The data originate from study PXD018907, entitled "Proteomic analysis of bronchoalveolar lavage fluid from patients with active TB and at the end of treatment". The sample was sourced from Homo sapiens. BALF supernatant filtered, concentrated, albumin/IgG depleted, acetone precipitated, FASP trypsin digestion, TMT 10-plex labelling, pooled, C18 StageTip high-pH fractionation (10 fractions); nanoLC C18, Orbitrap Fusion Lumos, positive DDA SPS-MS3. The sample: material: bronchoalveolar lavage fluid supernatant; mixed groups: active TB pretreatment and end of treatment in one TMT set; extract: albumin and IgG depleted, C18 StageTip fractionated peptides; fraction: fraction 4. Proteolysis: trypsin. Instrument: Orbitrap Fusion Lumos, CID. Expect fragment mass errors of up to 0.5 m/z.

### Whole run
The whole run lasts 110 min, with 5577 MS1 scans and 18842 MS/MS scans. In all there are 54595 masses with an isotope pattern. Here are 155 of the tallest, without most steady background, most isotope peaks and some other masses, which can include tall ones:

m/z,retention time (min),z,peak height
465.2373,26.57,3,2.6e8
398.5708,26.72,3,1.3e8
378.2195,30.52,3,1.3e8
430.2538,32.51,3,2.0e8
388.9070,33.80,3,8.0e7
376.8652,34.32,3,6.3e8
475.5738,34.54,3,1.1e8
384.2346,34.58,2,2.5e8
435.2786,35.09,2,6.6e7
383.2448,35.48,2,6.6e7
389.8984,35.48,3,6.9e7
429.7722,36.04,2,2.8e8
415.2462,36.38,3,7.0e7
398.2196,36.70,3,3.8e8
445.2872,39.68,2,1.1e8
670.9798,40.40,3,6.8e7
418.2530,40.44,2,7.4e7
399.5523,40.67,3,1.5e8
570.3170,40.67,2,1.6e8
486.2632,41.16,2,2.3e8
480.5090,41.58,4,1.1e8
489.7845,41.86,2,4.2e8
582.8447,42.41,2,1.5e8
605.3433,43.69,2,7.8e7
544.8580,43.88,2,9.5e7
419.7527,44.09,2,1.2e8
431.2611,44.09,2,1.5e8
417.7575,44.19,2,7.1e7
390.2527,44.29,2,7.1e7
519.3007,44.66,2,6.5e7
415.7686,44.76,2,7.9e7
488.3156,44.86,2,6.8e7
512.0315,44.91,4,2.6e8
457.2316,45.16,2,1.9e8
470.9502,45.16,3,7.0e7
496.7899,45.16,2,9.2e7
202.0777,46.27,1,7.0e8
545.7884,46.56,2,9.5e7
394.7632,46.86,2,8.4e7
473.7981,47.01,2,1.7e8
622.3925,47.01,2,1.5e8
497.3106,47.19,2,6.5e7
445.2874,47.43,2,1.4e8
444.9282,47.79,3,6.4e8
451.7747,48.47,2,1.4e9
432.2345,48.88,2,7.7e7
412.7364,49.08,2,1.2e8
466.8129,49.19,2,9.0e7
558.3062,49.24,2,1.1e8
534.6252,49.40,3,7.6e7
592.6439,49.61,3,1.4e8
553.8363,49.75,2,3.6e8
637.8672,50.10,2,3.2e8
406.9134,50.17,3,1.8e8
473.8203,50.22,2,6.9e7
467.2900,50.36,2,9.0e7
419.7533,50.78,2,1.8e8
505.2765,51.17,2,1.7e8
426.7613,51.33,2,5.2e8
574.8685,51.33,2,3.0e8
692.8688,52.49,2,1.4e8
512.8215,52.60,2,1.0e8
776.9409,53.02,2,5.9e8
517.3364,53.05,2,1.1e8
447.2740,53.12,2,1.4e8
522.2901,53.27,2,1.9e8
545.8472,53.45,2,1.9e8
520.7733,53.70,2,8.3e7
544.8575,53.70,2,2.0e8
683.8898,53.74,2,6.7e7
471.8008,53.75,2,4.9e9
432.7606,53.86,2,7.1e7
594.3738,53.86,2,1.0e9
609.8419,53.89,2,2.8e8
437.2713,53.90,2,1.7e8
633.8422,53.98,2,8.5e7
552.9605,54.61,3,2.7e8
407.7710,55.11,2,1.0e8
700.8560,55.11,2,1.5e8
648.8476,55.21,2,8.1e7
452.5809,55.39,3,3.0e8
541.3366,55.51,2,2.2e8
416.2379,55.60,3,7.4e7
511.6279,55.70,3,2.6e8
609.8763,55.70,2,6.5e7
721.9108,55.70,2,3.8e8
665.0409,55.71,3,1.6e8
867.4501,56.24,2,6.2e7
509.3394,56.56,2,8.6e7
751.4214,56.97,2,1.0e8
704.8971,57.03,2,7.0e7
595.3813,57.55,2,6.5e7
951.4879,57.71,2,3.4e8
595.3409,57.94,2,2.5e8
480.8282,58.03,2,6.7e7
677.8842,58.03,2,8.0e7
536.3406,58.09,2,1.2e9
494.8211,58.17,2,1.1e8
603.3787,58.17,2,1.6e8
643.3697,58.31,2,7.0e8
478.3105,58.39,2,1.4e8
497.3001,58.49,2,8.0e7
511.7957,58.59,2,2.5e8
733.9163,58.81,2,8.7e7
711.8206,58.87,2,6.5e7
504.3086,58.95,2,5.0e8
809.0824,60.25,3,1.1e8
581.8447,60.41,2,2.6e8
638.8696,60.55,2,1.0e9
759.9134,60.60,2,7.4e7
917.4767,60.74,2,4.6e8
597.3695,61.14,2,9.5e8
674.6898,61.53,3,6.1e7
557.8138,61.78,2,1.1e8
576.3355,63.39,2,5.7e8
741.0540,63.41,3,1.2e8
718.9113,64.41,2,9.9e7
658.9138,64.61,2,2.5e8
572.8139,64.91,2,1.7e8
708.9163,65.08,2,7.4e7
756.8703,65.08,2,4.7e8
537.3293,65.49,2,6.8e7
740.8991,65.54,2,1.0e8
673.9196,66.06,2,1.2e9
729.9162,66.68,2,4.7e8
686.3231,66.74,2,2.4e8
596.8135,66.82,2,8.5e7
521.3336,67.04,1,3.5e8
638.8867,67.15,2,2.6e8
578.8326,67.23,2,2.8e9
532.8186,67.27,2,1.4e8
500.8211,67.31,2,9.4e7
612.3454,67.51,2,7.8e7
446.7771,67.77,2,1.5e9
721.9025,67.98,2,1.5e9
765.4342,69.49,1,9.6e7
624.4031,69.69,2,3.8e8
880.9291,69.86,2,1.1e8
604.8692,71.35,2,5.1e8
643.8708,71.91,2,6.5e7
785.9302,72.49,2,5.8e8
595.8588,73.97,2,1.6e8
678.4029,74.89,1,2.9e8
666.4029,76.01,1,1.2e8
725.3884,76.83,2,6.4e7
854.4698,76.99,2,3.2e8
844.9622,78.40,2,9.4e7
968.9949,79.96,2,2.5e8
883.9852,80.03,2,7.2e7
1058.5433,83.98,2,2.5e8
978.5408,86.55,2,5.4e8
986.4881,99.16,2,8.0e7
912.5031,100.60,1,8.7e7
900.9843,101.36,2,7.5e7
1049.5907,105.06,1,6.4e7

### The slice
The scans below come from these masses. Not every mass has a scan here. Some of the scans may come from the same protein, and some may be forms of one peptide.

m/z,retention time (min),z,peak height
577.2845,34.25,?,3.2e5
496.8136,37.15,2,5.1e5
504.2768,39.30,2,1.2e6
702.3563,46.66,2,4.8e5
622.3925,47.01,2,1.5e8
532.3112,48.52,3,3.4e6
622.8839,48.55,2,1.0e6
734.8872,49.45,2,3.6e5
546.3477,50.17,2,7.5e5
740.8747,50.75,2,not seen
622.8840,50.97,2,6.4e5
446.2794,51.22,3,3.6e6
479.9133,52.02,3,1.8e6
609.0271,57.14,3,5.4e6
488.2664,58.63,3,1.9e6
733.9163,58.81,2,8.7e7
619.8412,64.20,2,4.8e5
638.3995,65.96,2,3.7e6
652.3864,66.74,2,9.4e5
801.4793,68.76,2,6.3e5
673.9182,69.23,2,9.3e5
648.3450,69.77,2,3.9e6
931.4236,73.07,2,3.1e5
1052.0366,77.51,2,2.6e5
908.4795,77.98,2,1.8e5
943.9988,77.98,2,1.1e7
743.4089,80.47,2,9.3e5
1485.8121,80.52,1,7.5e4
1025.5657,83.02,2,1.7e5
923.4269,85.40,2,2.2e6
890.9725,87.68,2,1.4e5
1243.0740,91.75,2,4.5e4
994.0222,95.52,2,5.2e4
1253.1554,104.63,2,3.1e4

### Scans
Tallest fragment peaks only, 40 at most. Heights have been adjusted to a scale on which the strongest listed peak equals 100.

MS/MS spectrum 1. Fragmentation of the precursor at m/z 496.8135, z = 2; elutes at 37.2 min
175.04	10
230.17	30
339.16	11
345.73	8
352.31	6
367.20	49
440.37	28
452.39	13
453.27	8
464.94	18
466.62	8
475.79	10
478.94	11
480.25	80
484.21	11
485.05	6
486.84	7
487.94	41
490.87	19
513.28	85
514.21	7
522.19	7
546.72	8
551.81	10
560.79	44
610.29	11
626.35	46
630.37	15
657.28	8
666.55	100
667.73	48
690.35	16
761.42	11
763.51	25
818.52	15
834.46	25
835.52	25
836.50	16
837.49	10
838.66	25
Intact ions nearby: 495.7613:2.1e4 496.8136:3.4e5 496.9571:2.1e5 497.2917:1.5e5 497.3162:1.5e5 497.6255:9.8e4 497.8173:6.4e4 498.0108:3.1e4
Potential peptides: {"(tmt)-HIPIAGR": 0.70}
Source protein: Actin-related protein 3 (ACTR3, P61158) (or a close relative), if the peptide is right
Identified fragments: 175.04 y1, 339.16 a1, 345.73 b4²⁺, 367.20 b1, 452.39 a2, 480.25 b2, 487.94 parent-H2O²⁺, 513.28 y5, 514.21 y5 isotope, 626.35 y6, 690.35 b4, 761.42 b5, 818.52 b6

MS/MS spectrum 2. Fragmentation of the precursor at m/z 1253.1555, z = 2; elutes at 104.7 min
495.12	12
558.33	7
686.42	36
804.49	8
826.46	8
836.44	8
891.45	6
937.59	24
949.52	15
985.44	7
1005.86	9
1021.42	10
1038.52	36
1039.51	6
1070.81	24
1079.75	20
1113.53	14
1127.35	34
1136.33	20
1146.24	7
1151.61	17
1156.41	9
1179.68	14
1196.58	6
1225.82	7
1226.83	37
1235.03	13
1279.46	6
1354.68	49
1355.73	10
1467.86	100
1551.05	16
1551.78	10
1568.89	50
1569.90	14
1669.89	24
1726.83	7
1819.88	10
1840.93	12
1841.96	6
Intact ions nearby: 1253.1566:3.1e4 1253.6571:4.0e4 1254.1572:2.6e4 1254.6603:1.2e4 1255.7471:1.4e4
Potential peptides: {"(tmt)-TLNQPDSQLQLTTGNGLFLSE": 0.99}
Source protein: Alpha-1-antitrypsin (SERPINA1, P01009)
Identified fragments: 495.12 y4, 558.33 b3, 686.42 b4, 836.44 y8, 937.59 y9, 985.44 b7, 1021.42 y10-NH3, 1038.52 y10, 1039.51 y10 isotope, 1113.53 b8, 1151.61 y11, 1226.83 b9, 1354.68 b10, 1355.73 b10 isotope, 1467.86 b11, 1551.78 b12-NH3, 1568.89 b12, 1569.90 b12 isotope, 1669.89 b13, 1726.83 b14, 1819.88 y17, 1840.93 b15, 1841.96 b15 isotope

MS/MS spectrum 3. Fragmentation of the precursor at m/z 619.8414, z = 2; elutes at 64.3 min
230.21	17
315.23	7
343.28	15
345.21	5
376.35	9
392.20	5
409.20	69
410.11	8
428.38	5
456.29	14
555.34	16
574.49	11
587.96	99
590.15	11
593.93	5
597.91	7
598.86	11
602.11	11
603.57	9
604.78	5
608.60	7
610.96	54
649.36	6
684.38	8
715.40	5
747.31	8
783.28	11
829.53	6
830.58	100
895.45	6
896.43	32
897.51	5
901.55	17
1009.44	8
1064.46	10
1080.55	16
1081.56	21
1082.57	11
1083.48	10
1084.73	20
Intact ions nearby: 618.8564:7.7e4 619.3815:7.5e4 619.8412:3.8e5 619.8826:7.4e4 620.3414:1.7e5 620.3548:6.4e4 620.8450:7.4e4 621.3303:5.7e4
Potential peptides: {"(tmt)-ILVC(cam)DAYR": 0.99}
Source protein: Coatomer subunit beta (COPB1, P53618)
Identified fragments: 315.23 a1, 343.28 b1, 409.20 y3, 410.11 y3 isotope, 428.38 a2, 456.29 b2, 555.34 b3, 610.96 parent-H2O²⁺, 684.38 y5, 715.40 b4, 783.28 y6, 830.58 b5, 896.43 y7, 897.51 y7 isotope, 901.55 b6, 1064.46 b7

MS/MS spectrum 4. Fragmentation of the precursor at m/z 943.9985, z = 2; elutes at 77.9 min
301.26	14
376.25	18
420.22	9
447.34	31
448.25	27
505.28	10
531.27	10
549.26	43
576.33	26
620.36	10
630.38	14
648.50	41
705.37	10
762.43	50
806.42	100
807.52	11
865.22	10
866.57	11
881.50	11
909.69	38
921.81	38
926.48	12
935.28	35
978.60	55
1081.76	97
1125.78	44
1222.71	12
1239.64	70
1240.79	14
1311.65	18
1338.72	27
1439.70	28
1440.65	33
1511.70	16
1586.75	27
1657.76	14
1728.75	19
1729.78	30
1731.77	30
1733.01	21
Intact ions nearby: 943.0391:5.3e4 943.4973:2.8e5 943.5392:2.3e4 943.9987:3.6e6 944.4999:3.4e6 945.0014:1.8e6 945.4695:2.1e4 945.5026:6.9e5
Potential peptides: {"(tmt)-AFTVNFGDTEEAK(tmt)": 0.99}
Source protein: Alpha-1-antitrypsin (SERPINA1, P01009)
Identified fragments: 301.26 b1, 376.25 y1, 420.22 a2, 447.34 y2, 448.25 b2, 531.27 b3-H2O, 549.26 b3, 576.33 y3, 620.36 a4 or y9²⁺, 630.38 b4-H2O, 648.50 b4, 705.37 y4, 762.43 b5, 806.42 y5, 807.52 y5 isotope, 881.50 a6, 909.69 b6, 935.28 parent-H2O²⁺, 978.60 y7, 1125.78 y8, 1239.64 y9, 1240.79 y9 isotope, 1311.65 b10, 1338.72 y10, 1439.70 y11, 1440.65 b11, 1511.70 b12, 1586.75 y12

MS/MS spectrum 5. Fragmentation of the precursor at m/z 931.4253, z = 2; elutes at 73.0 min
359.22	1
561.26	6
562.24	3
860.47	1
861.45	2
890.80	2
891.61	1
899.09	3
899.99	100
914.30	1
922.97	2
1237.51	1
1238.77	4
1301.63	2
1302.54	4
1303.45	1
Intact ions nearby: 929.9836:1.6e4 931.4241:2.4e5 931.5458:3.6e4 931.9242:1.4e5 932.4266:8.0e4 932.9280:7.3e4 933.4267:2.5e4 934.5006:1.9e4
Potential peptides: {"(tmt)-ESDWLGQSM(ox)FTC(cam)R": 0.90}
Source protein: Immunoglobulin heavy constant mu (IGHM, P01871)
Identified fragments: 359.22 b1, 561.26 b3, 562.24 b3 isotope, 860.47 b5

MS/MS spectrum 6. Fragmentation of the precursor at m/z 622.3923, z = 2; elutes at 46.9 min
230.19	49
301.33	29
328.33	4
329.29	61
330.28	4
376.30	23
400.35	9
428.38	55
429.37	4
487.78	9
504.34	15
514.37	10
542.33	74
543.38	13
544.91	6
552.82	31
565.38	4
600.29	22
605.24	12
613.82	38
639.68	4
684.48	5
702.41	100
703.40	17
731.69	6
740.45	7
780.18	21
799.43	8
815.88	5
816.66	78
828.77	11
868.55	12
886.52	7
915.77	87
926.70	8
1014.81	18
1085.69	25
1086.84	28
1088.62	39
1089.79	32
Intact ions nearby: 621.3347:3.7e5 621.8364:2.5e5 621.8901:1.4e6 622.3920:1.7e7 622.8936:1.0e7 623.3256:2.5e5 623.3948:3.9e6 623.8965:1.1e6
Potential peptides: {"(tmt)-VVNPTQK(tmt)": 0.99}
Source protein: Alpha-1-antitrypsin (SERPINA1, P01009) (or a close relative)
Identified fragments: 301.33 a1, 329.29 b1, 376.30 y1, 400.35 a2, 428.38 b2, 429.37 b2 isotope, 504.34 y2, 514.37 a3, 542.33 b3, 543.38 b3 isotope, 605.24 y3, 613.82 parent-H2O²⁺, 684.48 y4-H2O, 702.41 y4, 703.40 y4 isotope, 740.45 b5, 799.43 y5-NH3, 816.66 y5, 868.55 b6, 915.77 y6

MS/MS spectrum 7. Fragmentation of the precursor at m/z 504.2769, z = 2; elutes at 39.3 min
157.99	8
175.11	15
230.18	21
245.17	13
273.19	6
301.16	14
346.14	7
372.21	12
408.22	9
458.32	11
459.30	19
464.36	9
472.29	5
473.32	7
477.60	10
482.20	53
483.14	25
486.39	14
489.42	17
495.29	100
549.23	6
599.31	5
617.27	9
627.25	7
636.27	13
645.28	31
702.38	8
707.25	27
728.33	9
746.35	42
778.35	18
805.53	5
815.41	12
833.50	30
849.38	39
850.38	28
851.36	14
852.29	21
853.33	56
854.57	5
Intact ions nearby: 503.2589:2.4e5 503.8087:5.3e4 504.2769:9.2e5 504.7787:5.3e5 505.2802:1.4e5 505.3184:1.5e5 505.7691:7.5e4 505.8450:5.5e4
Potential peptides: {"(tmt)-AASWTSR": 0.99}
Source protein: Actin-related protein 3 (ACTR3, P61158) (or a close relative)
Identified fragments: 157.99 y1-NH3, 175.11 y1, 245.17 y2-NH3, 273.19 a1, 301.16 b1, 346.14 y3-NH3, 372.21 b2, 459.30 b3, 495.29 parent-H2O²⁺, 549.23 y4, 627.25 b4-H2O, 636.27 y5, 645.28 b4, 707.25 y6, 728.33 b5-H2O, 746.35 b5, 805.53 a6, 815.41 b6-H2O, 833.50 b6

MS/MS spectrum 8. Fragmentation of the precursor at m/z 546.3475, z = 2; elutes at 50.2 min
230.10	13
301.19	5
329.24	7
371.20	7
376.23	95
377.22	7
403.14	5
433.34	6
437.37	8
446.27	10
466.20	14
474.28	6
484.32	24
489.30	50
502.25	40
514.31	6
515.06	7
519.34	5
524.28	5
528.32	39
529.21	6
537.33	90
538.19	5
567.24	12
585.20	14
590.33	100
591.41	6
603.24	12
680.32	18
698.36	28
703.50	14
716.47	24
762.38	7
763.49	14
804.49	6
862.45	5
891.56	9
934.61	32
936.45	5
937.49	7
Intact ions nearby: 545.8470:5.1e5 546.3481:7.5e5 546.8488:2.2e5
Potential peptides: {"VTSTLTIK(tmt)": 0.99}
Source protein: Immunoglobulin heavy constant mu (IGHM, P01871) (or a close relative)
Identified fragments: 371.20 b4-H2O, 376.23 y1, 377.22 y1 isotope, 437.37 y6-H2O²⁺, 446.27 y6²⁺, 474.28 a5, 484.32 b5-H2O, 489.30 y2, 502.25 b5, 537.33 parent-H2O²⁺, 585.20 b6-H2O, 590.33 y3, 591.41 y3 isotope, 603.24 b6, 698.36 b7-H2O, 703.50 y4, 716.47 b7, 804.49 y5, 891.56 y6

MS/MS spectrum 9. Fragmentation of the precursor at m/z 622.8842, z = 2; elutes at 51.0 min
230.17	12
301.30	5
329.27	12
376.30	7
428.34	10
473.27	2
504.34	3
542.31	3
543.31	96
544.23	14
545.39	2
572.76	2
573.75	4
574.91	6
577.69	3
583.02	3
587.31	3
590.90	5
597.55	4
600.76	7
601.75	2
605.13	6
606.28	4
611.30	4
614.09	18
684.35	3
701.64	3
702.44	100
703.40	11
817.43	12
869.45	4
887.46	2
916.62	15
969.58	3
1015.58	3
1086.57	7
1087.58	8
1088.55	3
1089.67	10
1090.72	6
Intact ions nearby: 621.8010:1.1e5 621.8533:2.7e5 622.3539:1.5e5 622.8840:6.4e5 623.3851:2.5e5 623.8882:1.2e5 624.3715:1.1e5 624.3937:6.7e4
Relative to scan 6, the neutral mass is about 0.98 Da heavier. Shared peaks include that scan's b1, b2, y1, y2 and y4.
Potential peptides: {"(tmt)-VVN(deam)PTQK(tmt)": 0.99}
Source protein: Alpha-1-antitrypsin (SERPINA1, P01009) (or a close relative)
Identified fragments: 301.30 a1, 329.27 b1, 376.30 y1, 428.34 b2, 504.34 y2, 543.31 b3, 544.23 b3 isotope, 587.31 y3-H2O, 614.09 parent-H2O²⁺, 684.35 y4-H2O, 702.44 y4, 703.40 y4 isotope, 817.43 y5, 869.45 b6, 916.62 y6

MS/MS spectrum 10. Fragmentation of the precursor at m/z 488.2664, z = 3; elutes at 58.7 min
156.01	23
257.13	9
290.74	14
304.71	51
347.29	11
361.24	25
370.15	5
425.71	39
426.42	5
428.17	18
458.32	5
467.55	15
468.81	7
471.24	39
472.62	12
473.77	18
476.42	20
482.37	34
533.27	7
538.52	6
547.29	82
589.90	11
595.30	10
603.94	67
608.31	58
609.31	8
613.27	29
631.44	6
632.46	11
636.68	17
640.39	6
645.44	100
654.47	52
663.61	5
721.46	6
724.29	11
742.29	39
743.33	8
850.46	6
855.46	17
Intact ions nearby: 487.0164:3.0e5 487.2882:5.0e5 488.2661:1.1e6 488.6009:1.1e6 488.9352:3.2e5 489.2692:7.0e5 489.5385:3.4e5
Potential peptides: {"(tmt)-LQHLENELTH": 0.99}
Source protein: Alpha-1-antitrypsin (SERPINA1, P01009)
Identified fragments: 156.01 y1, 257.13 y2, 304.71 b3²⁺, 361.24 b4²⁺, 370.15 y3, 425.71 b5²⁺, 428.17 y7²⁺, 471.24 b2, 473.77 b6-H2O²⁺, 482.37 parent-H2O³⁺, 547.29 b7²⁺, 603.94 b8²⁺, 608.31 b3, 609.31 b3 isotope, 613.27 y5, 645.44 b9-H2O²⁺, 654.47 b9²⁺, 721.46 b4, 724.29 y6-H2O, 742.29 y6, 743.33 y6 isotope, 850.46 b5, 855.46 y7

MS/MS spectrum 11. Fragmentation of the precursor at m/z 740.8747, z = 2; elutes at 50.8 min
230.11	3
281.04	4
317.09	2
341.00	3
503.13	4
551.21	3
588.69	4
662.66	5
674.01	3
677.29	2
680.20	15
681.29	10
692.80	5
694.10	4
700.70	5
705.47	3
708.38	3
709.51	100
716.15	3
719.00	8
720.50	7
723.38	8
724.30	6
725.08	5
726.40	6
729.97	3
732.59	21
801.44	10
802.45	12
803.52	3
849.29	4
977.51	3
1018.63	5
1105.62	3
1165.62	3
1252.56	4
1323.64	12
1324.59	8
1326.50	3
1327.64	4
Potential peptides: {"(tmt)-SFSEPAQQAMR": 0.45}
Source protein: Lysosomal alpha-glucosidase (GAA, P10253), if the peptide is right
Identified fragments: 551.21 b3, 680.20 b4, 801.44 y7

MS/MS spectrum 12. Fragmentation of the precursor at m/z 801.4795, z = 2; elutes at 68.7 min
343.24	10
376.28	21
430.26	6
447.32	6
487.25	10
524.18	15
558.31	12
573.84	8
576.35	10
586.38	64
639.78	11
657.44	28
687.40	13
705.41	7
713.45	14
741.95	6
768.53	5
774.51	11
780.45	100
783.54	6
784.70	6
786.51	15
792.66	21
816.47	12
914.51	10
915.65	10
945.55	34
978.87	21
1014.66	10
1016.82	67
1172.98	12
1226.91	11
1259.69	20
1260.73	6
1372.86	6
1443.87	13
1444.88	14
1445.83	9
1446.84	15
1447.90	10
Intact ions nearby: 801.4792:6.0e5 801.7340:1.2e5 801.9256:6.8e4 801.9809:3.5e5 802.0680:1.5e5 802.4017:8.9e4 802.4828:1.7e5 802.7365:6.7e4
Potential peptides: {"(tmt)-LSGVTEEAPLK(tmt)": 0.99}
Source protein: Alpha-1-antitrypsin (SERPINA1, P01009)
Identified fragments: 343.24 b1, 376.28 y1, 430.26 b2, 487.25 b3, 558.31 y8²⁺ or a4, 586.38 y3 or b4, 657.44 y4, 687.40 b5, 768.53 y5-H2O, 786.51 y5, 792.66 parent-H2O²⁺, 816.47 b6, 915.65 y6, 945.55 b7, 1016.82 y7, 1259.69 y10, 1260.73 y10 isotope

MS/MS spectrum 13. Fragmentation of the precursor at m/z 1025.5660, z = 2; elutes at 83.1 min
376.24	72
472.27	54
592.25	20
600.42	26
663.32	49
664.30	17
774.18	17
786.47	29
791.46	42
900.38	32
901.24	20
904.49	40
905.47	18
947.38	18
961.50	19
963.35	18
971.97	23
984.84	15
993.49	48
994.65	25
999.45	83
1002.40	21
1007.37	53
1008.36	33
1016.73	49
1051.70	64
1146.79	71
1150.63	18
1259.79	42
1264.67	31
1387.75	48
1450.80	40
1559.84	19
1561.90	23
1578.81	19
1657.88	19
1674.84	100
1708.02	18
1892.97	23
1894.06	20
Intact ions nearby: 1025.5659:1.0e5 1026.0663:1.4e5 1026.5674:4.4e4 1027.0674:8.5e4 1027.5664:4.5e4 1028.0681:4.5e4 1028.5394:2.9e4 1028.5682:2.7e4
Potential peptides: {"(tmt)-LEQGENVFLQATDK(tmt)": 0.99}
Source protein: Complement C1q subcomponent subunit B (C1QB, P02746)
Identified fragments: 376.24 y1, 472.27 b2, 592.25 y3, 600.42 b3, 663.32 y4, 664.30 y4 isotope, 786.47 b5, 791.46 y5, 900.38 b6, 901.24 b6 isotope, 904.49 y6, 905.47 y6 isotope, 999.45 b7, 1016.73 parent-H2O²⁺, 1051.70 y7, 1146.79 b8, 1150.63 y8, 1259.79 b9, 1264.67 y9, 1387.75 b10, 1450.80 y11, 1559.84 b12, 1561.90 y12-NH3, 1578.81 y12, 1657.88 b13-NH3, 1674.84 b13, 1708.02 y13

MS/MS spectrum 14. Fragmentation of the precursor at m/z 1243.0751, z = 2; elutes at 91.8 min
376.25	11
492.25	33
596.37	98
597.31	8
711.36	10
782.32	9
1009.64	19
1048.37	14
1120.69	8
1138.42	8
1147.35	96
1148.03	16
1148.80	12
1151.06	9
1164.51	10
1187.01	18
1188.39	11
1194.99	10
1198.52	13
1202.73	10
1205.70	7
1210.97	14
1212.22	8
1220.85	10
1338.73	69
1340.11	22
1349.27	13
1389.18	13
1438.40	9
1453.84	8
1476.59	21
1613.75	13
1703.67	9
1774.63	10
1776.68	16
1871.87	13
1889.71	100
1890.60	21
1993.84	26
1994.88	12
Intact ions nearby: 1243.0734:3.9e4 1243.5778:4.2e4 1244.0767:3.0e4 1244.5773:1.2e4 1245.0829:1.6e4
Potential peptides: {"(tmt)-FDGC(cam)YC(cam)DSLENLADGYK(tmt)": 0.99}
Source protein: Alpha-galactosidase A (GLA, P06280)
Identified fragments: 376.25 y1, 492.25 b2, 596.37 y3, 597.31 y3 isotope, 711.36 y4, 782.32 y5, 1009.64 y7, 1138.42 y8, 1147.35 b7, 1338.73 y10, 1453.84 y11, 1476.59 b10, 1613.75 y12, 1703.67 b12, 1774.63 b13, 1776.68 y13, 1871.87 b14-H2O, 1889.71 b14, 1890.60 b14 isotope, 1993.84 y15, 1994.88 y15 isotope

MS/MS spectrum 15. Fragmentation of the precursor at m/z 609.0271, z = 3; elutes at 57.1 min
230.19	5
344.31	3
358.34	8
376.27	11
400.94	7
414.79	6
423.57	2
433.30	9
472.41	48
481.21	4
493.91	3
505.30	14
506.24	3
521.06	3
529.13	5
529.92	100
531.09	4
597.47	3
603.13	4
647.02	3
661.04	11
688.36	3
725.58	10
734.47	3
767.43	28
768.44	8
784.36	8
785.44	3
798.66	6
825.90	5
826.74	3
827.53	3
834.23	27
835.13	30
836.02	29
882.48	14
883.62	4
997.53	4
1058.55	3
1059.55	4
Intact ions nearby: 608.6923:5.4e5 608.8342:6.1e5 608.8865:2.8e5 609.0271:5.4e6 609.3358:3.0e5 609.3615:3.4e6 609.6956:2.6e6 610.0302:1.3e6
Potential peptides: {"(tmt)-K(tmt)QIN(deam)DYVEK(tmt)": 0.99}
Source protein: Alpha-1-antitrypsin (SERPINA1, P01009)
Identified fragments: 376.27 y1, 414.79 b3²⁺, 472.41 b4²⁺, 505.30 y2, 506.24 y2 isotope, 529.92 b5²⁺, 661.04 b7²⁺, 725.58 b8²⁺, 767.43 y4, 768.44 y4 isotope, 882.48 y5, 883.62 y5 isotope, 997.53 y6, 1058.55 b5

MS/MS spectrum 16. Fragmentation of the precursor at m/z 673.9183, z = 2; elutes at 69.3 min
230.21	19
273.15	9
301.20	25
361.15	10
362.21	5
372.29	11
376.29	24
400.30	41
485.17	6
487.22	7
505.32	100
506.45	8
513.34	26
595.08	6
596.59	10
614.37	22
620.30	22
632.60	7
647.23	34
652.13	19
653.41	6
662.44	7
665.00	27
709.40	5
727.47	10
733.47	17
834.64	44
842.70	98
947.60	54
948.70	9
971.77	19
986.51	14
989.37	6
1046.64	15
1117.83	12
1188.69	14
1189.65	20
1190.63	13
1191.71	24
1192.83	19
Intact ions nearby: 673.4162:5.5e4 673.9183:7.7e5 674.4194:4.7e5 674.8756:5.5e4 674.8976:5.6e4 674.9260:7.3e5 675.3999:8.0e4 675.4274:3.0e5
Potential peptides: {"(tmt)-AVLTIDEK(tmt)": 0.99}
Source protein: Alpha-1-antitrypsin (SERPINA1, P01009) (or a close relative)
Identified fragments: 273.15 a1, 301.20 b1, 372.29 a2, 376.29 y1, 400.30 b2, 487.22 y2-H2O, 505.32 y2, 506.45 y2 isotope, 513.34 b3, 614.37 b4, 620.30 y3, 665.00 parent-H2O²⁺, 709.40 b5-H2O, 727.47 b5, 733.47 y4, 834.64 y5, 842.70 b6, 947.60 y6, 948.70 y6 isotope, 1046.64 y7

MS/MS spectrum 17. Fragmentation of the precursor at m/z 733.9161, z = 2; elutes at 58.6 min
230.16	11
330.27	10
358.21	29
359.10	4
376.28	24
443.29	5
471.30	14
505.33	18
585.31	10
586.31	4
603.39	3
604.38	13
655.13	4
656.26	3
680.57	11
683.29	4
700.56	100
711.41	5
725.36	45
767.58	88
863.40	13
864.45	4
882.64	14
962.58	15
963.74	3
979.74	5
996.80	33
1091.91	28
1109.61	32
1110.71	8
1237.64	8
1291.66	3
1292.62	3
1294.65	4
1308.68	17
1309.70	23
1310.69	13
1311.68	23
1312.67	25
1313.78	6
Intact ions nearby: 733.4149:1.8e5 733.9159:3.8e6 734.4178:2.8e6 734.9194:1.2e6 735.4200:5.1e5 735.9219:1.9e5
Relative to scan 15, this peptide measures about 358.24 Da lighter. The peaks in common include scan 15's y1, y2, y4 and y5. Moved by the same mass: that scan's b5 to 700.56 (b4 here).
Potential peptides: {"(tmt)-QINDYVEK(tmt)": 0.99}
Source protein: Alpha-1-antitrypsin (SERPINA1, P01009)
Identified fragments: 330.27 a1, 358.21 b1, 359.10 b1 isotope, 376.28 y1, 443.29 a2, 471.30 b2, 505.33 y2, 585.31 b3, 604.38 y3, 683.29 b4-NH3, 700.56 b4, 725.36 parent-H2O²⁺, 767.58 y4, 863.40 b5, 882.64 y5, 962.58 b6, 963.74 b6 isotope, 996.80 y6, 1109.61 y7, 1110.71 y7 isotope

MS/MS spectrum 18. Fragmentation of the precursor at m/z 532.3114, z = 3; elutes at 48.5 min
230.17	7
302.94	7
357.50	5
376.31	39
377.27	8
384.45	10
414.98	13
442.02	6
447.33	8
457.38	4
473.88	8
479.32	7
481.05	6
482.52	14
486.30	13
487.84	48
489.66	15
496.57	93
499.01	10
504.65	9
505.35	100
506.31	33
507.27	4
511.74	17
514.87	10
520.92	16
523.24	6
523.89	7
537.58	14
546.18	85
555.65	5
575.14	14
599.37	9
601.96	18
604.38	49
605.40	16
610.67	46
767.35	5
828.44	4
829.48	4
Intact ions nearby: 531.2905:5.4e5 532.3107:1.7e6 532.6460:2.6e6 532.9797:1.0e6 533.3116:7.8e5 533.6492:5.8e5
Against scan 17, this peptide measures about 128.09 Da heavier. Shared peaks include scan 17's y1, y2, y3 and y4. Shifted by that mass: scan 17's b1 to 486.30 (b2 here), b2 to 599.37 (b3 here), b4 to 828.44 (b5 here).
Potential peptides: {"K(tmt)QINDYVEK(tmt)": 0.80, "(tmt)-KQINDYVEK(tmt)": 0.10}
These differ only in where the modification sits.
Source protein: Alpha-1-antitrypsin (SERPINA1, P01009)
Identified fragments for the first candidate: 302.94 y3²⁺, 357.50 b4²⁺, 376.31 y1, 377.27 y1 isotope, 384.45 y4²⁺, 414.98 b5²⁺, 442.02 y5²⁺, 486.30 b2, 496.57 b6²⁺, 499.01 y6²⁺, 505.35 y2, 506.31 y2 isotope, 546.18 b7²⁺, 599.37 b3, 604.38 y3, 605.40 y3 isotope, 610.67 b8²⁺, 767.35 y4, 828.44 b5

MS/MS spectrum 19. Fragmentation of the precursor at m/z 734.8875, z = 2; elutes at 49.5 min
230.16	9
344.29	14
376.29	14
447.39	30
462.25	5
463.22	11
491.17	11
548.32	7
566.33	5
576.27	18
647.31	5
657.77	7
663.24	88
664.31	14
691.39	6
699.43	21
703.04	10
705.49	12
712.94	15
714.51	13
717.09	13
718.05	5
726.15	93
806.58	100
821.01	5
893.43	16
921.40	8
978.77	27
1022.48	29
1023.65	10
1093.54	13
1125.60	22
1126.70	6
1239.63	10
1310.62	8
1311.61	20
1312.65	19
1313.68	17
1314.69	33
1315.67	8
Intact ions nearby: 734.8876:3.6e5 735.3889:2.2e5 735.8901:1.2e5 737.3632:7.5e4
Relative to scan 4, this peptide measures about 418.22 Da lighter. The peaks in common include scan 4's y1, y2, y3, y4, y5 and y8. Moved by the same mass: that scan's b5 to 344.29 (b1 here), b6 to 491.17 (b2 here), b10 to 893.43 (b6 here), b11 to 1022.48 (b7 here), b12 to 1093.54 (b8 here).
Potential peptides: {"(tmt)-NFGDTEEAK(tmt)": 0.99}
Source protein: Alpha-1-antitrypsin (SERPINA1, P01009)
Identified fragments: 344.29 b1, 376.29 y1, 447.39 y2, 463.22 a2, 491.17 b2, 548.32 b3, 576.27 y3, 663.24 b4, 664.31 b4 isotope, 705.49 y4, 726.15 parent-H2O²⁺, 806.58 y5, 893.43 b6, 921.40 y6, 1022.48 b7, 1023.65 b7 isotope, 1093.54 b8, 1125.60 y8, 1126.70 y8 isotope

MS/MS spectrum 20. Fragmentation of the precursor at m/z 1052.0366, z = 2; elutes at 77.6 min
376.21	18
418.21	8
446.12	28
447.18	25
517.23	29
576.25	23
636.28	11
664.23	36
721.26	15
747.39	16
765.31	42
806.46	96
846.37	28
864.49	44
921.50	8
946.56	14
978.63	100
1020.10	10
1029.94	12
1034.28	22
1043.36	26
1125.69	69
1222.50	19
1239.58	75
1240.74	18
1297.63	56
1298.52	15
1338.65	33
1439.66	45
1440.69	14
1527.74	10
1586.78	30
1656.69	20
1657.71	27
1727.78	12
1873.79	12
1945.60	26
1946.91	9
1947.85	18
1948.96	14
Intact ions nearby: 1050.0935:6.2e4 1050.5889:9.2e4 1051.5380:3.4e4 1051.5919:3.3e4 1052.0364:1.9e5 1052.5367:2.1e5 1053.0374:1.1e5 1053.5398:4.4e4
Relative to scan 4, the neutral mass is about 216.08 Da heavier. Shared peaks include that scan's y1, y3, y5, y7, y9, y10, y11 and y12. Moved by the same mass: that scan's b1 to 517.23 (b3 here), b2 to 664.23 (b4 here), b3 to 765.31 (b5 here), b4 to 864.49 (b6 here), b10 to 1527.74 (b12 here).
Potential peptides: {"(tmt)-SEAFTVNFGDTEEAK(tmt)": 0.99}
Source protein: Alpha-1-antitrypsin (SERPINA1, P01009)
Identified fragments: 376.21 y1, 418.21 a2, 446.12 b2, 517.23 b3, 576.25 y3, 636.28 a4, 664.23 b4, 747.39 b5-H2O, 765.31 b5, 806.46 y5, 846.37 b6-H2O, 864.49 b6, 921.50 y6, 978.63 y7, 1125.69 y8 or b8, 1222.50 y9-NH3, 1239.58 y9, 1240.74 y9 isotope, 1297.63 b10, 1298.52 b10 isotope, 1338.65 y10, 1439.66 y11, 1440.69 y11 isotope, 1527.74 b12, 1586.78 y12, 1656.69 b13, 1657.71 y13, 1727.78 b14

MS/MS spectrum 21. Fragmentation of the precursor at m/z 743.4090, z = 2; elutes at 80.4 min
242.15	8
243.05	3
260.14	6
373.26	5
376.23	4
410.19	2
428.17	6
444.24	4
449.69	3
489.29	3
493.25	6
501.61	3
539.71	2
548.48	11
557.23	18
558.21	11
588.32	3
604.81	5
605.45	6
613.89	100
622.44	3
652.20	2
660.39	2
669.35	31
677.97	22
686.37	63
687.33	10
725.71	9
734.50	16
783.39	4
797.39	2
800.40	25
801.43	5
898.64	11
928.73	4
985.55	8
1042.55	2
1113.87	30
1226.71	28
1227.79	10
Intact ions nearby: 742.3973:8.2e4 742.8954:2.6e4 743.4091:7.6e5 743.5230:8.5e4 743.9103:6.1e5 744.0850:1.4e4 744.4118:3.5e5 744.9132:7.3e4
Relative to scan 2, this peptide measures about 1019.49 Da lighter. Recurring here: scan 2's b4, b7 and b9. Moved by the same mass: scan 2's y17 to 800.40 (y7 here).
Potential peptides: {"(tmt)-TLNQPDSQLQL": 0.99}
Source protein: Alpha-1-antitrypsin (SERPINA1, P01009)
Identified fragments: 242.15 y2-H2O, 260.14 y2, 373.26 y3, 444.24 b2, 588.32 y5, 669.35 b4-NH3, 686.37 b4, 687.33 b4 isotope, 734.50 parent-H2O²⁺, 800.40 y7, 801.43 y7 isotope, 898.64 b6, 985.55 b7, 1042.55 y9, 1226.71 b9, 1227.79 b9 isotope

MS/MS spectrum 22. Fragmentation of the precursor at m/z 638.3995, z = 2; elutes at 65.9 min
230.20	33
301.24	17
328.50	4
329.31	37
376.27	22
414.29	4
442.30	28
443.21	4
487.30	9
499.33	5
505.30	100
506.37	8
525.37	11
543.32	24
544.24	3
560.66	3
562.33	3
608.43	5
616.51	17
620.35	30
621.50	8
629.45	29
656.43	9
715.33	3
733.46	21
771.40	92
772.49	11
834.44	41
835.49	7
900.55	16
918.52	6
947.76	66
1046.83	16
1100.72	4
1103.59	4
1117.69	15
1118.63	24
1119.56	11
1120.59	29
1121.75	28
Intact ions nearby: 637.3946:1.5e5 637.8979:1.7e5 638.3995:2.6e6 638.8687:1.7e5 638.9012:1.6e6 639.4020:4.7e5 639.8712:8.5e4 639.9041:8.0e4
Relative to scan 16, this peptide measures about 71.04 Da lighter. The peaks in common include that scan's y1, y2, y3, y4, y5 and y6. Moved by the same mass: that scan's b2 to 329.31 (b1 here), b3 to 442.30 (b2 here), b4 to 543.32 (b3 here), b5 to 656.43 (b4 here), b6 to 771.40 (b5 here).
Potential peptides: {"(tmt)-VLTIDEK(tmt)": 0.99}
Source protein: Alpha-1-antitrypsin (SERPINA1, P01009) (or a close relative)
Identified fragments: 301.24 a1, 329.31 b1, 376.27 y1, 414.29 a2, 442.30 b2, 443.21 b2 isotope, 487.30 y2-H2O, 505.30 y2, 506.37 y2 isotope, 525.37 b3-H2O, 543.32 b3, 544.24 b3 isotope, 620.35 y3, 621.50 y3 isotope, 629.45 parent-H2O²⁺, 656.43 b4, 715.33 y4-H2O, 733.46 y4, 771.40 b5, 772.49 b5 isotope, 834.44 y5, 835.49 y5 isotope, 900.55 b6, 947.76 y6

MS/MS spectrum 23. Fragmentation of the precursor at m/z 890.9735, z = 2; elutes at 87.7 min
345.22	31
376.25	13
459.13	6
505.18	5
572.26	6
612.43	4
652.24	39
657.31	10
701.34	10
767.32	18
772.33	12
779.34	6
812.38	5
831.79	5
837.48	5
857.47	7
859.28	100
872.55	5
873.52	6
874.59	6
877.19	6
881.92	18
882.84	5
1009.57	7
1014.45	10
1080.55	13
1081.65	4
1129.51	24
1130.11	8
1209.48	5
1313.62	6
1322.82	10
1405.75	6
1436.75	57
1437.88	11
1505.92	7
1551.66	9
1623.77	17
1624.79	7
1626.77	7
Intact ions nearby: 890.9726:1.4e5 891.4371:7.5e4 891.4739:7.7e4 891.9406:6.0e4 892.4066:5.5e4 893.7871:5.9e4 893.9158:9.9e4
Potential peptides: {"(tmt)-N(deam)NLEALEDFEK(tmt)": 0.85, "(tmt)-NN(deam)LEALEDFEK(tmt)": 0.15}
These differ only in where the modification sits.
Source protein: Lipocalin-1 (LCN1, P31025) (or a close relative)
Identified fragments for the first candidate: 345.22 b1, 376.25 y1, 459.13 b2, 572.26 b3, 652.24 y3, 701.34 b4, 767.32 y4, 772.33 b5, 857.47 a6, 881.92 parent-H2O²⁺, 1009.57 y6, 1014.45 b7, 1080.55 y7, 1081.65 y7 isotope, 1129.51 b8, 1209.48 y8, 1322.82 y9, 1405.75 b10, 1436.75 y10, 1437.88 y10 isotope

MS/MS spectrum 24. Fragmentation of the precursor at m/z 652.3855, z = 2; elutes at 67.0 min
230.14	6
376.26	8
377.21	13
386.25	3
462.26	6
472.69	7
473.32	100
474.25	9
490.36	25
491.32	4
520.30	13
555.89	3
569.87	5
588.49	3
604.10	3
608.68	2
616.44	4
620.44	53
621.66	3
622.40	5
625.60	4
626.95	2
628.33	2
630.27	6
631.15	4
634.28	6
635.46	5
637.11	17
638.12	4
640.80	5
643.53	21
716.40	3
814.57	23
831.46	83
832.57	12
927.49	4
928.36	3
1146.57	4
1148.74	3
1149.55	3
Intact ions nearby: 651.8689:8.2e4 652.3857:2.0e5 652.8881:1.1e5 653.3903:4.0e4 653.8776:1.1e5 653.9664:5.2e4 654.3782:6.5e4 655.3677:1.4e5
Potential peptides: {"(tmt)-FIPEDPK(tmt)": 0.98}
Source protein: Adhesion G protein-coupled receptor E5 (ADGRE5, P48960)
Identified fragments: 376.26 y1, 377.21 b1, 462.26 a2, 473.32 y2, 474.25 y2 isotope, 490.36 b2, 491.32 b2 isotope, 588.49 y3, 643.53 parent-H2O²⁺, 716.40 b4, 814.57 y5, 831.46 b5, 832.57 b5 isotope, 927.49 y6

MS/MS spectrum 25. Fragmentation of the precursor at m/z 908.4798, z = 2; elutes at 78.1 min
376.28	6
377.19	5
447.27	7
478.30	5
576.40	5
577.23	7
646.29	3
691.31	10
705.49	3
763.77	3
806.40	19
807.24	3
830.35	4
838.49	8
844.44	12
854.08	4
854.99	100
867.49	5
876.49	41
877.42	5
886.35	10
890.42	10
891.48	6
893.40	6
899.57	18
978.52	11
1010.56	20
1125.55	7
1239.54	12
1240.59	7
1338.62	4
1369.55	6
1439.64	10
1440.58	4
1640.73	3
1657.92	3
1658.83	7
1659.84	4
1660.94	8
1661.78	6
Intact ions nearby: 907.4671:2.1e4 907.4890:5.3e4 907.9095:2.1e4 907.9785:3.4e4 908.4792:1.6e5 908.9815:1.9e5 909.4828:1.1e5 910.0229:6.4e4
Relative to scan 4, this peptide measures about 71.04 Da lighter. The two peak together, so the shorter may have broken off the longer in the ion source. Recurring here: scan 4's y3, y4, y5, y7, y8, y9, y10 and y11. Shifted by that mass: that scan's b2 to 377.19 (b1 here), b3 to 478.30 (b2 here), b4 to 577.23 (b3 here), b5 to 691.31 (b4 here), b6 to 838.49 (b5 here).
Potential peptides: {"(tmt)-FTVNFGDTEEAK(tmt)": 0.99}
Source protein: Alpha-1-antitrypsin (SERPINA1, P01009)
Identified fragments: 376.28 y1, 377.19 b1, 447.27 y2, 478.30 b2, 576.40 y3, 577.23 b3, 691.31 b4, 705.49 y4, 806.40 y5, 807.24 y5 isotope, 838.49 b5, 867.49 a6, 899.57 parent-H2O²⁺, 978.52 y7, 1010.56 b7, 1125.55 y8, 1239.54 y9, 1240.59 b9, 1338.62 y10, 1369.55 b10, 1439.64 y11

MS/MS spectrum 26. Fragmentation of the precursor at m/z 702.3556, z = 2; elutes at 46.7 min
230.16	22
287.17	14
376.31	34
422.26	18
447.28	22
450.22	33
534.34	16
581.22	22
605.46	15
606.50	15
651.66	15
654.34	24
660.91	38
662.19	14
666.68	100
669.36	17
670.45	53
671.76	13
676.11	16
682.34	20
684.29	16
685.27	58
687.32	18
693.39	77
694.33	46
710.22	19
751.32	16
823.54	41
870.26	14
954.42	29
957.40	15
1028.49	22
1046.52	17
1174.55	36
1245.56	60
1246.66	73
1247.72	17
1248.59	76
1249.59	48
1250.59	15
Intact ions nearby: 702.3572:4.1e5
Potential peptides: {"(tmt)-GYMEC(cam)SAK(tmt)": 0.99}
Source protein: Transforming protein RhoA (RHOA, P61586)
Identified fragments: 287.17 b1, 376.31 y1, 422.26 a2, 447.28 y2, 450.22 b2, 534.34 y3, 581.22 b3, 682.34 a4, 693.39 parent-H2O²⁺, 694.33 y4, 710.22 b4, 823.54 y5, 870.26 b5, 954.42 y6, 957.40 b6, 1028.49 b7

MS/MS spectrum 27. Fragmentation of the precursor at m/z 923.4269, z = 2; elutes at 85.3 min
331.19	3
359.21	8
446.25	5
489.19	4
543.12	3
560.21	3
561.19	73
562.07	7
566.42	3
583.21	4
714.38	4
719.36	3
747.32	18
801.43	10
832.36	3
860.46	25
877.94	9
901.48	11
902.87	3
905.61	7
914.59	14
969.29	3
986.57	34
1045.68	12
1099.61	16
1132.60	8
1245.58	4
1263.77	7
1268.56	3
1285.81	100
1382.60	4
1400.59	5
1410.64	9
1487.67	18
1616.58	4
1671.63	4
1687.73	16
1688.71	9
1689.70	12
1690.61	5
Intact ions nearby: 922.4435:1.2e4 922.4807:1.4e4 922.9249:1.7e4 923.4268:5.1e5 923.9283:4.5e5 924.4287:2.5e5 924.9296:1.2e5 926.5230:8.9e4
Against scan 5, this peptide measures about 16.00 Da lighter. The peaks in common include that scan's b1, b3 and b5.
Potential peptides: {"(tmt)-ESDWLGQSMFTC(cam)R": 0.99}
Source protein: Immunoglobulin heavy constant mu (IGHM, P01871)
Identified fragments: 331.19 a1, 359.21 b1, 446.25 b2, 543.12 b3-H2O, 561.19 b3, 562.07 b3 isotope, 566.42 y4-NH3, 583.21 y4, 714.38 y5, 719.36 a4, 747.32 b4, 801.43 y6, 832.36 a5, 860.46 b5, 914.59 parent-H2O²⁺, 969.29 y8-NH3, 986.57 y8, 1045.68 b7, 1099.61 y9, 1132.60 b8, 1245.58 b9-H2O, 1263.77 b9, 1268.56 y10-NH3, 1285.81 y10, 1400.59 y11, 1410.64 b10, 1487.67 y12, 1671.63 b12

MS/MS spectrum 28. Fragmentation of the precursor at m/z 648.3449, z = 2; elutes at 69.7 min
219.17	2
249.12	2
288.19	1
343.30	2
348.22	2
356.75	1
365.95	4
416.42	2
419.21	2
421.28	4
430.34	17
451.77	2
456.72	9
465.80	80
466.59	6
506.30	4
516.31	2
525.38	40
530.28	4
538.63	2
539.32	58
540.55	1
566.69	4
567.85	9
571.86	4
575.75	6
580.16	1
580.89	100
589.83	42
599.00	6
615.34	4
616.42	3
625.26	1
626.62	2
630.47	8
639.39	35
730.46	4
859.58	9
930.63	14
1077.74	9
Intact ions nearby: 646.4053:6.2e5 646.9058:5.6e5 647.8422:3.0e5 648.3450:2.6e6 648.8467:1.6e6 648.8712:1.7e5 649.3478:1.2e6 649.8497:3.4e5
Potential peptides: {"(tmt)-LYHSEAFTV": 0.99}
Source protein: Alpha-1-antitrypsin (SERPINA1, P01009)
Identified fragments: 219.17 y2, 365.95 b4²⁺, 419.21 y4-H2O, 430.34 b5²⁺, 465.80 b6²⁺, 506.30 b2, 539.32 b7²⁺, 589.83 b8²⁺, 615.34 a3, 639.39 parent-H2O²⁺, 730.46 b4, 859.58 b5, 930.63 b6, 1077.74 b7

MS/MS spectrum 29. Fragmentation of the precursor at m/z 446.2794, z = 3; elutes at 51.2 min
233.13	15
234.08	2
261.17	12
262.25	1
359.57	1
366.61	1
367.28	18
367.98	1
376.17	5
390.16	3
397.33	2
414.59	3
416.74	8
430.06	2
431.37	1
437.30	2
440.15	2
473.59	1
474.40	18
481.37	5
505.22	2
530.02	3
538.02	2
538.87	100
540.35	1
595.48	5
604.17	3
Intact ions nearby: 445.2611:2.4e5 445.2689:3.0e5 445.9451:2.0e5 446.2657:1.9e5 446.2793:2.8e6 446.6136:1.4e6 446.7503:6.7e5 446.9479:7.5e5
Potential peptides: {"FLEDVK(tmt)K(tmt)": 0.99}
Source protein: Alpha-1-antitrypsin (SERPINA1, P01009)
Identified fragments: 233.13 a2, 261.17 b2, 367.28 y2²⁺, 376.17 y1, 390.16 b3, 416.74 y3²⁺, 474.40 y4²⁺, 481.37 b6²⁺, 505.22 b4, 538.87 y5²⁺, 595.48 y6²⁺, 604.17 b5

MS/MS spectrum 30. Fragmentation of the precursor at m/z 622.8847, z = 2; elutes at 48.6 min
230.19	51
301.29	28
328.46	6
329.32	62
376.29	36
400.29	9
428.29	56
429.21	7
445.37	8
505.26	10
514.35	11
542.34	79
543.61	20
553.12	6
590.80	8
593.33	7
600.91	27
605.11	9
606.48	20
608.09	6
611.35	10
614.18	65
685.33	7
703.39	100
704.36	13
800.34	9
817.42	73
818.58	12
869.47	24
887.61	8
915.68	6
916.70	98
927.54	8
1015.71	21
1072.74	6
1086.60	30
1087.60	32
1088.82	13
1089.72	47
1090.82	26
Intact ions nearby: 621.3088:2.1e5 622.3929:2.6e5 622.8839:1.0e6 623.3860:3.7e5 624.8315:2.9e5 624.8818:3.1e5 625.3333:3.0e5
Same precursor as scan 9, but 2 min earlier. A modification may sit on another residue here, which would move the fragments between the two sites. The peaks in common include that scan's b1, b2, b6, y1, y5 and y6.
Potential peptides: {"(tmt)-VVNPTQ(deam)K(tmt)": 0.99}
Source protein: Alpha-1-antitrypsin (SERPINA1, P01009) (or a close relative)
Identified fragments: 301.29 a1, 329.32 b1, 376.29 y1, 400.29 a2, 428.29 b2, 429.21 b2 isotope, 505.26 y2, 514.35 a3, 542.34 b3, 606.48 y3, 614.18 parent-H2O²⁺, 685.33 y4-H2O, 703.39 y4, 704.36 y4 isotope, 800.34 y5-NH3, 817.42 y5, 818.58 y5 isotope, 869.47 b6, 916.70 y6

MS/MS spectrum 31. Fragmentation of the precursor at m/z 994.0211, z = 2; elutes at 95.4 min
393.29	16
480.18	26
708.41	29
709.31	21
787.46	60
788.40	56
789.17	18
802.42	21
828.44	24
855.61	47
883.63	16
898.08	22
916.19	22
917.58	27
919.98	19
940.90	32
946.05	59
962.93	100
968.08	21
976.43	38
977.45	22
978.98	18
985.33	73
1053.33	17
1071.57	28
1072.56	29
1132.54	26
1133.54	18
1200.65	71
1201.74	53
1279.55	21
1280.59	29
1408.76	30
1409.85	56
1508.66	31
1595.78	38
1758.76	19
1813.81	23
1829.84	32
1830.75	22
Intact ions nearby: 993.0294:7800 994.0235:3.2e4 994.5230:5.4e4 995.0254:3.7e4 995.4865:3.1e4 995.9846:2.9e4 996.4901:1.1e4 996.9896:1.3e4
Potential peptides: {"(tmt)-YSVEFSEEPFGVIVR": 0.99}
Source protein: Lysosomal alpha-glucosidase (GAA, P10253)
Identified fragments: 393.29 b1, 480.18 b2, 708.41 b4, 787.46 y7, 855.61 b5, 985.33 parent-H2O²⁺, 1071.57 b7, 1132.54 y10, 1133.54 y10 isotope, 1200.65 b8, 1201.74 b8 isotope, 1279.55 y11 or b9-H2O, 1408.76 y12

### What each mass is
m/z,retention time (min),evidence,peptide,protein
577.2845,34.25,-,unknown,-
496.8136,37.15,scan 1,(tmt)-HIPIAGR (uncertain),"ACTR3 (or a close relative), if the peptide is right"
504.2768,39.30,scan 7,(tmt)-AASWTSR,ACTR3 (or a close relative)
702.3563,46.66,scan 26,(tmt)-GYMEC(cam)SAK(tmt),RHOA
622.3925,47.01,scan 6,(tmt)-VVNPTQK(tmt),SERPINA1 (or a close relative)
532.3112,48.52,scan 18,K(tmt)QINDYVEK(tmt) (site uncertain),SERPINA1
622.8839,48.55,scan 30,(tmt)-VVNPTQ(deam)K(tmt),SERPINA1 (or a close relative)
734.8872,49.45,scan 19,(tmt)-NFGDTEEAK(tmt),SERPINA1
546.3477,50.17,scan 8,VTSTLTIK(tmt),IGHM (or a close relative)
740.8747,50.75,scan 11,(tmt)-SFSEPAQQAMR (only a guess),"GAA, if the peptide is right"
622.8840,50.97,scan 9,(tmt)-VVN(deam)PTQK(tmt),SERPINA1 (or a close relative)
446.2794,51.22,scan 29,FLEDVK(tmt)K(tmt),SERPINA1
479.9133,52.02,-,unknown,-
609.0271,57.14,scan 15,(tmt)-K(tmt)QIN(deam)DYVEK(tmt),SERPINA1
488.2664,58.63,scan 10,(tmt)-LQHLENELTH,SERPINA1
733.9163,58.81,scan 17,(tmt)-QINDYVEK(tmt),SERPINA1
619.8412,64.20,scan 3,(tmt)-ILVC(cam)DAYR,COPB1
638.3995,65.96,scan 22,(tmt)-VLTIDEK(tmt),SERPINA1 (or a close relative)
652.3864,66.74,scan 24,(tmt)-FIPEDPK(tmt),ADGRE5
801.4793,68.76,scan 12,(tmt)-LSGVTEEAPLK(tmt),SERPINA1
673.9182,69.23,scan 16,(tmt)-AVLTIDEK(tmt),SERPINA1 (or a close relative)
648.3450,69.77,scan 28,(tmt)-LYHSEAFTV,SERPINA1
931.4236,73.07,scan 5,(tmt)-ESDWLGQSM(ox)FTC(cam)R,IGHM
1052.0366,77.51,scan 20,(tmt)-SEAFTVNFGDTEEAK(tmt),SERPINA1
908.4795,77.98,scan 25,(tmt)-FTVNFGDTEEAK(tmt),SERPINA1
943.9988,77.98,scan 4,(tmt)-AFTVNFGDTEEAK(tmt),SERPINA1
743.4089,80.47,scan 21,(tmt)-TLNQPDSQLQL,SERPINA1
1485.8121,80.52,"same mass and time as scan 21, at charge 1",(tmt)-TLNQPDSQLQL,SERPINA1
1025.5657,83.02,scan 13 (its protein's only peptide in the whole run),(tmt)-LEQGENVFLQATDK(tmt),C1QB (rests on one peptide)
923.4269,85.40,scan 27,(tmt)-ESDWLGQSMFTC(cam)R,IGHM
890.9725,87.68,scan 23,(tmt)-N(deam)NLEALEDFEK(tmt) (site uncertain),LCN1 (or a close relative)
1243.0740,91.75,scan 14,(tmt)-FDGC(cam)YC(cam)DSLENLADGYK(tmt),GLA
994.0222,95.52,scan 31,(tmt)-YSVEFSEEPFGVIVR,GAA
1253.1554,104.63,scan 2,(tmt)-TLNQPDSQLQLTTGNGLFLSE,SERPINA1

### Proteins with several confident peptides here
- Scans 2, 4, 6, 9, 10, 12, 15, 16, 17, 18, 19, 20, 21, 22, 25, 28, 29 and 30: 15 peptides of Alpha-1-antitrypsin (SERPINA1, P01009). These scans cover residues 126-146, 154-187, 284-293, 342-352, 360-367 and 412-418 of its 418 residues. 3 of the peptides could also come from a close relative.
- Scans 5, 8 and 27: 2 peptides of Immunoglobulin heavy constant mu (IGHM, P01871). These scans cover residues 178-198 of its 474 residues. 1 of the peptides could also come from a close relative.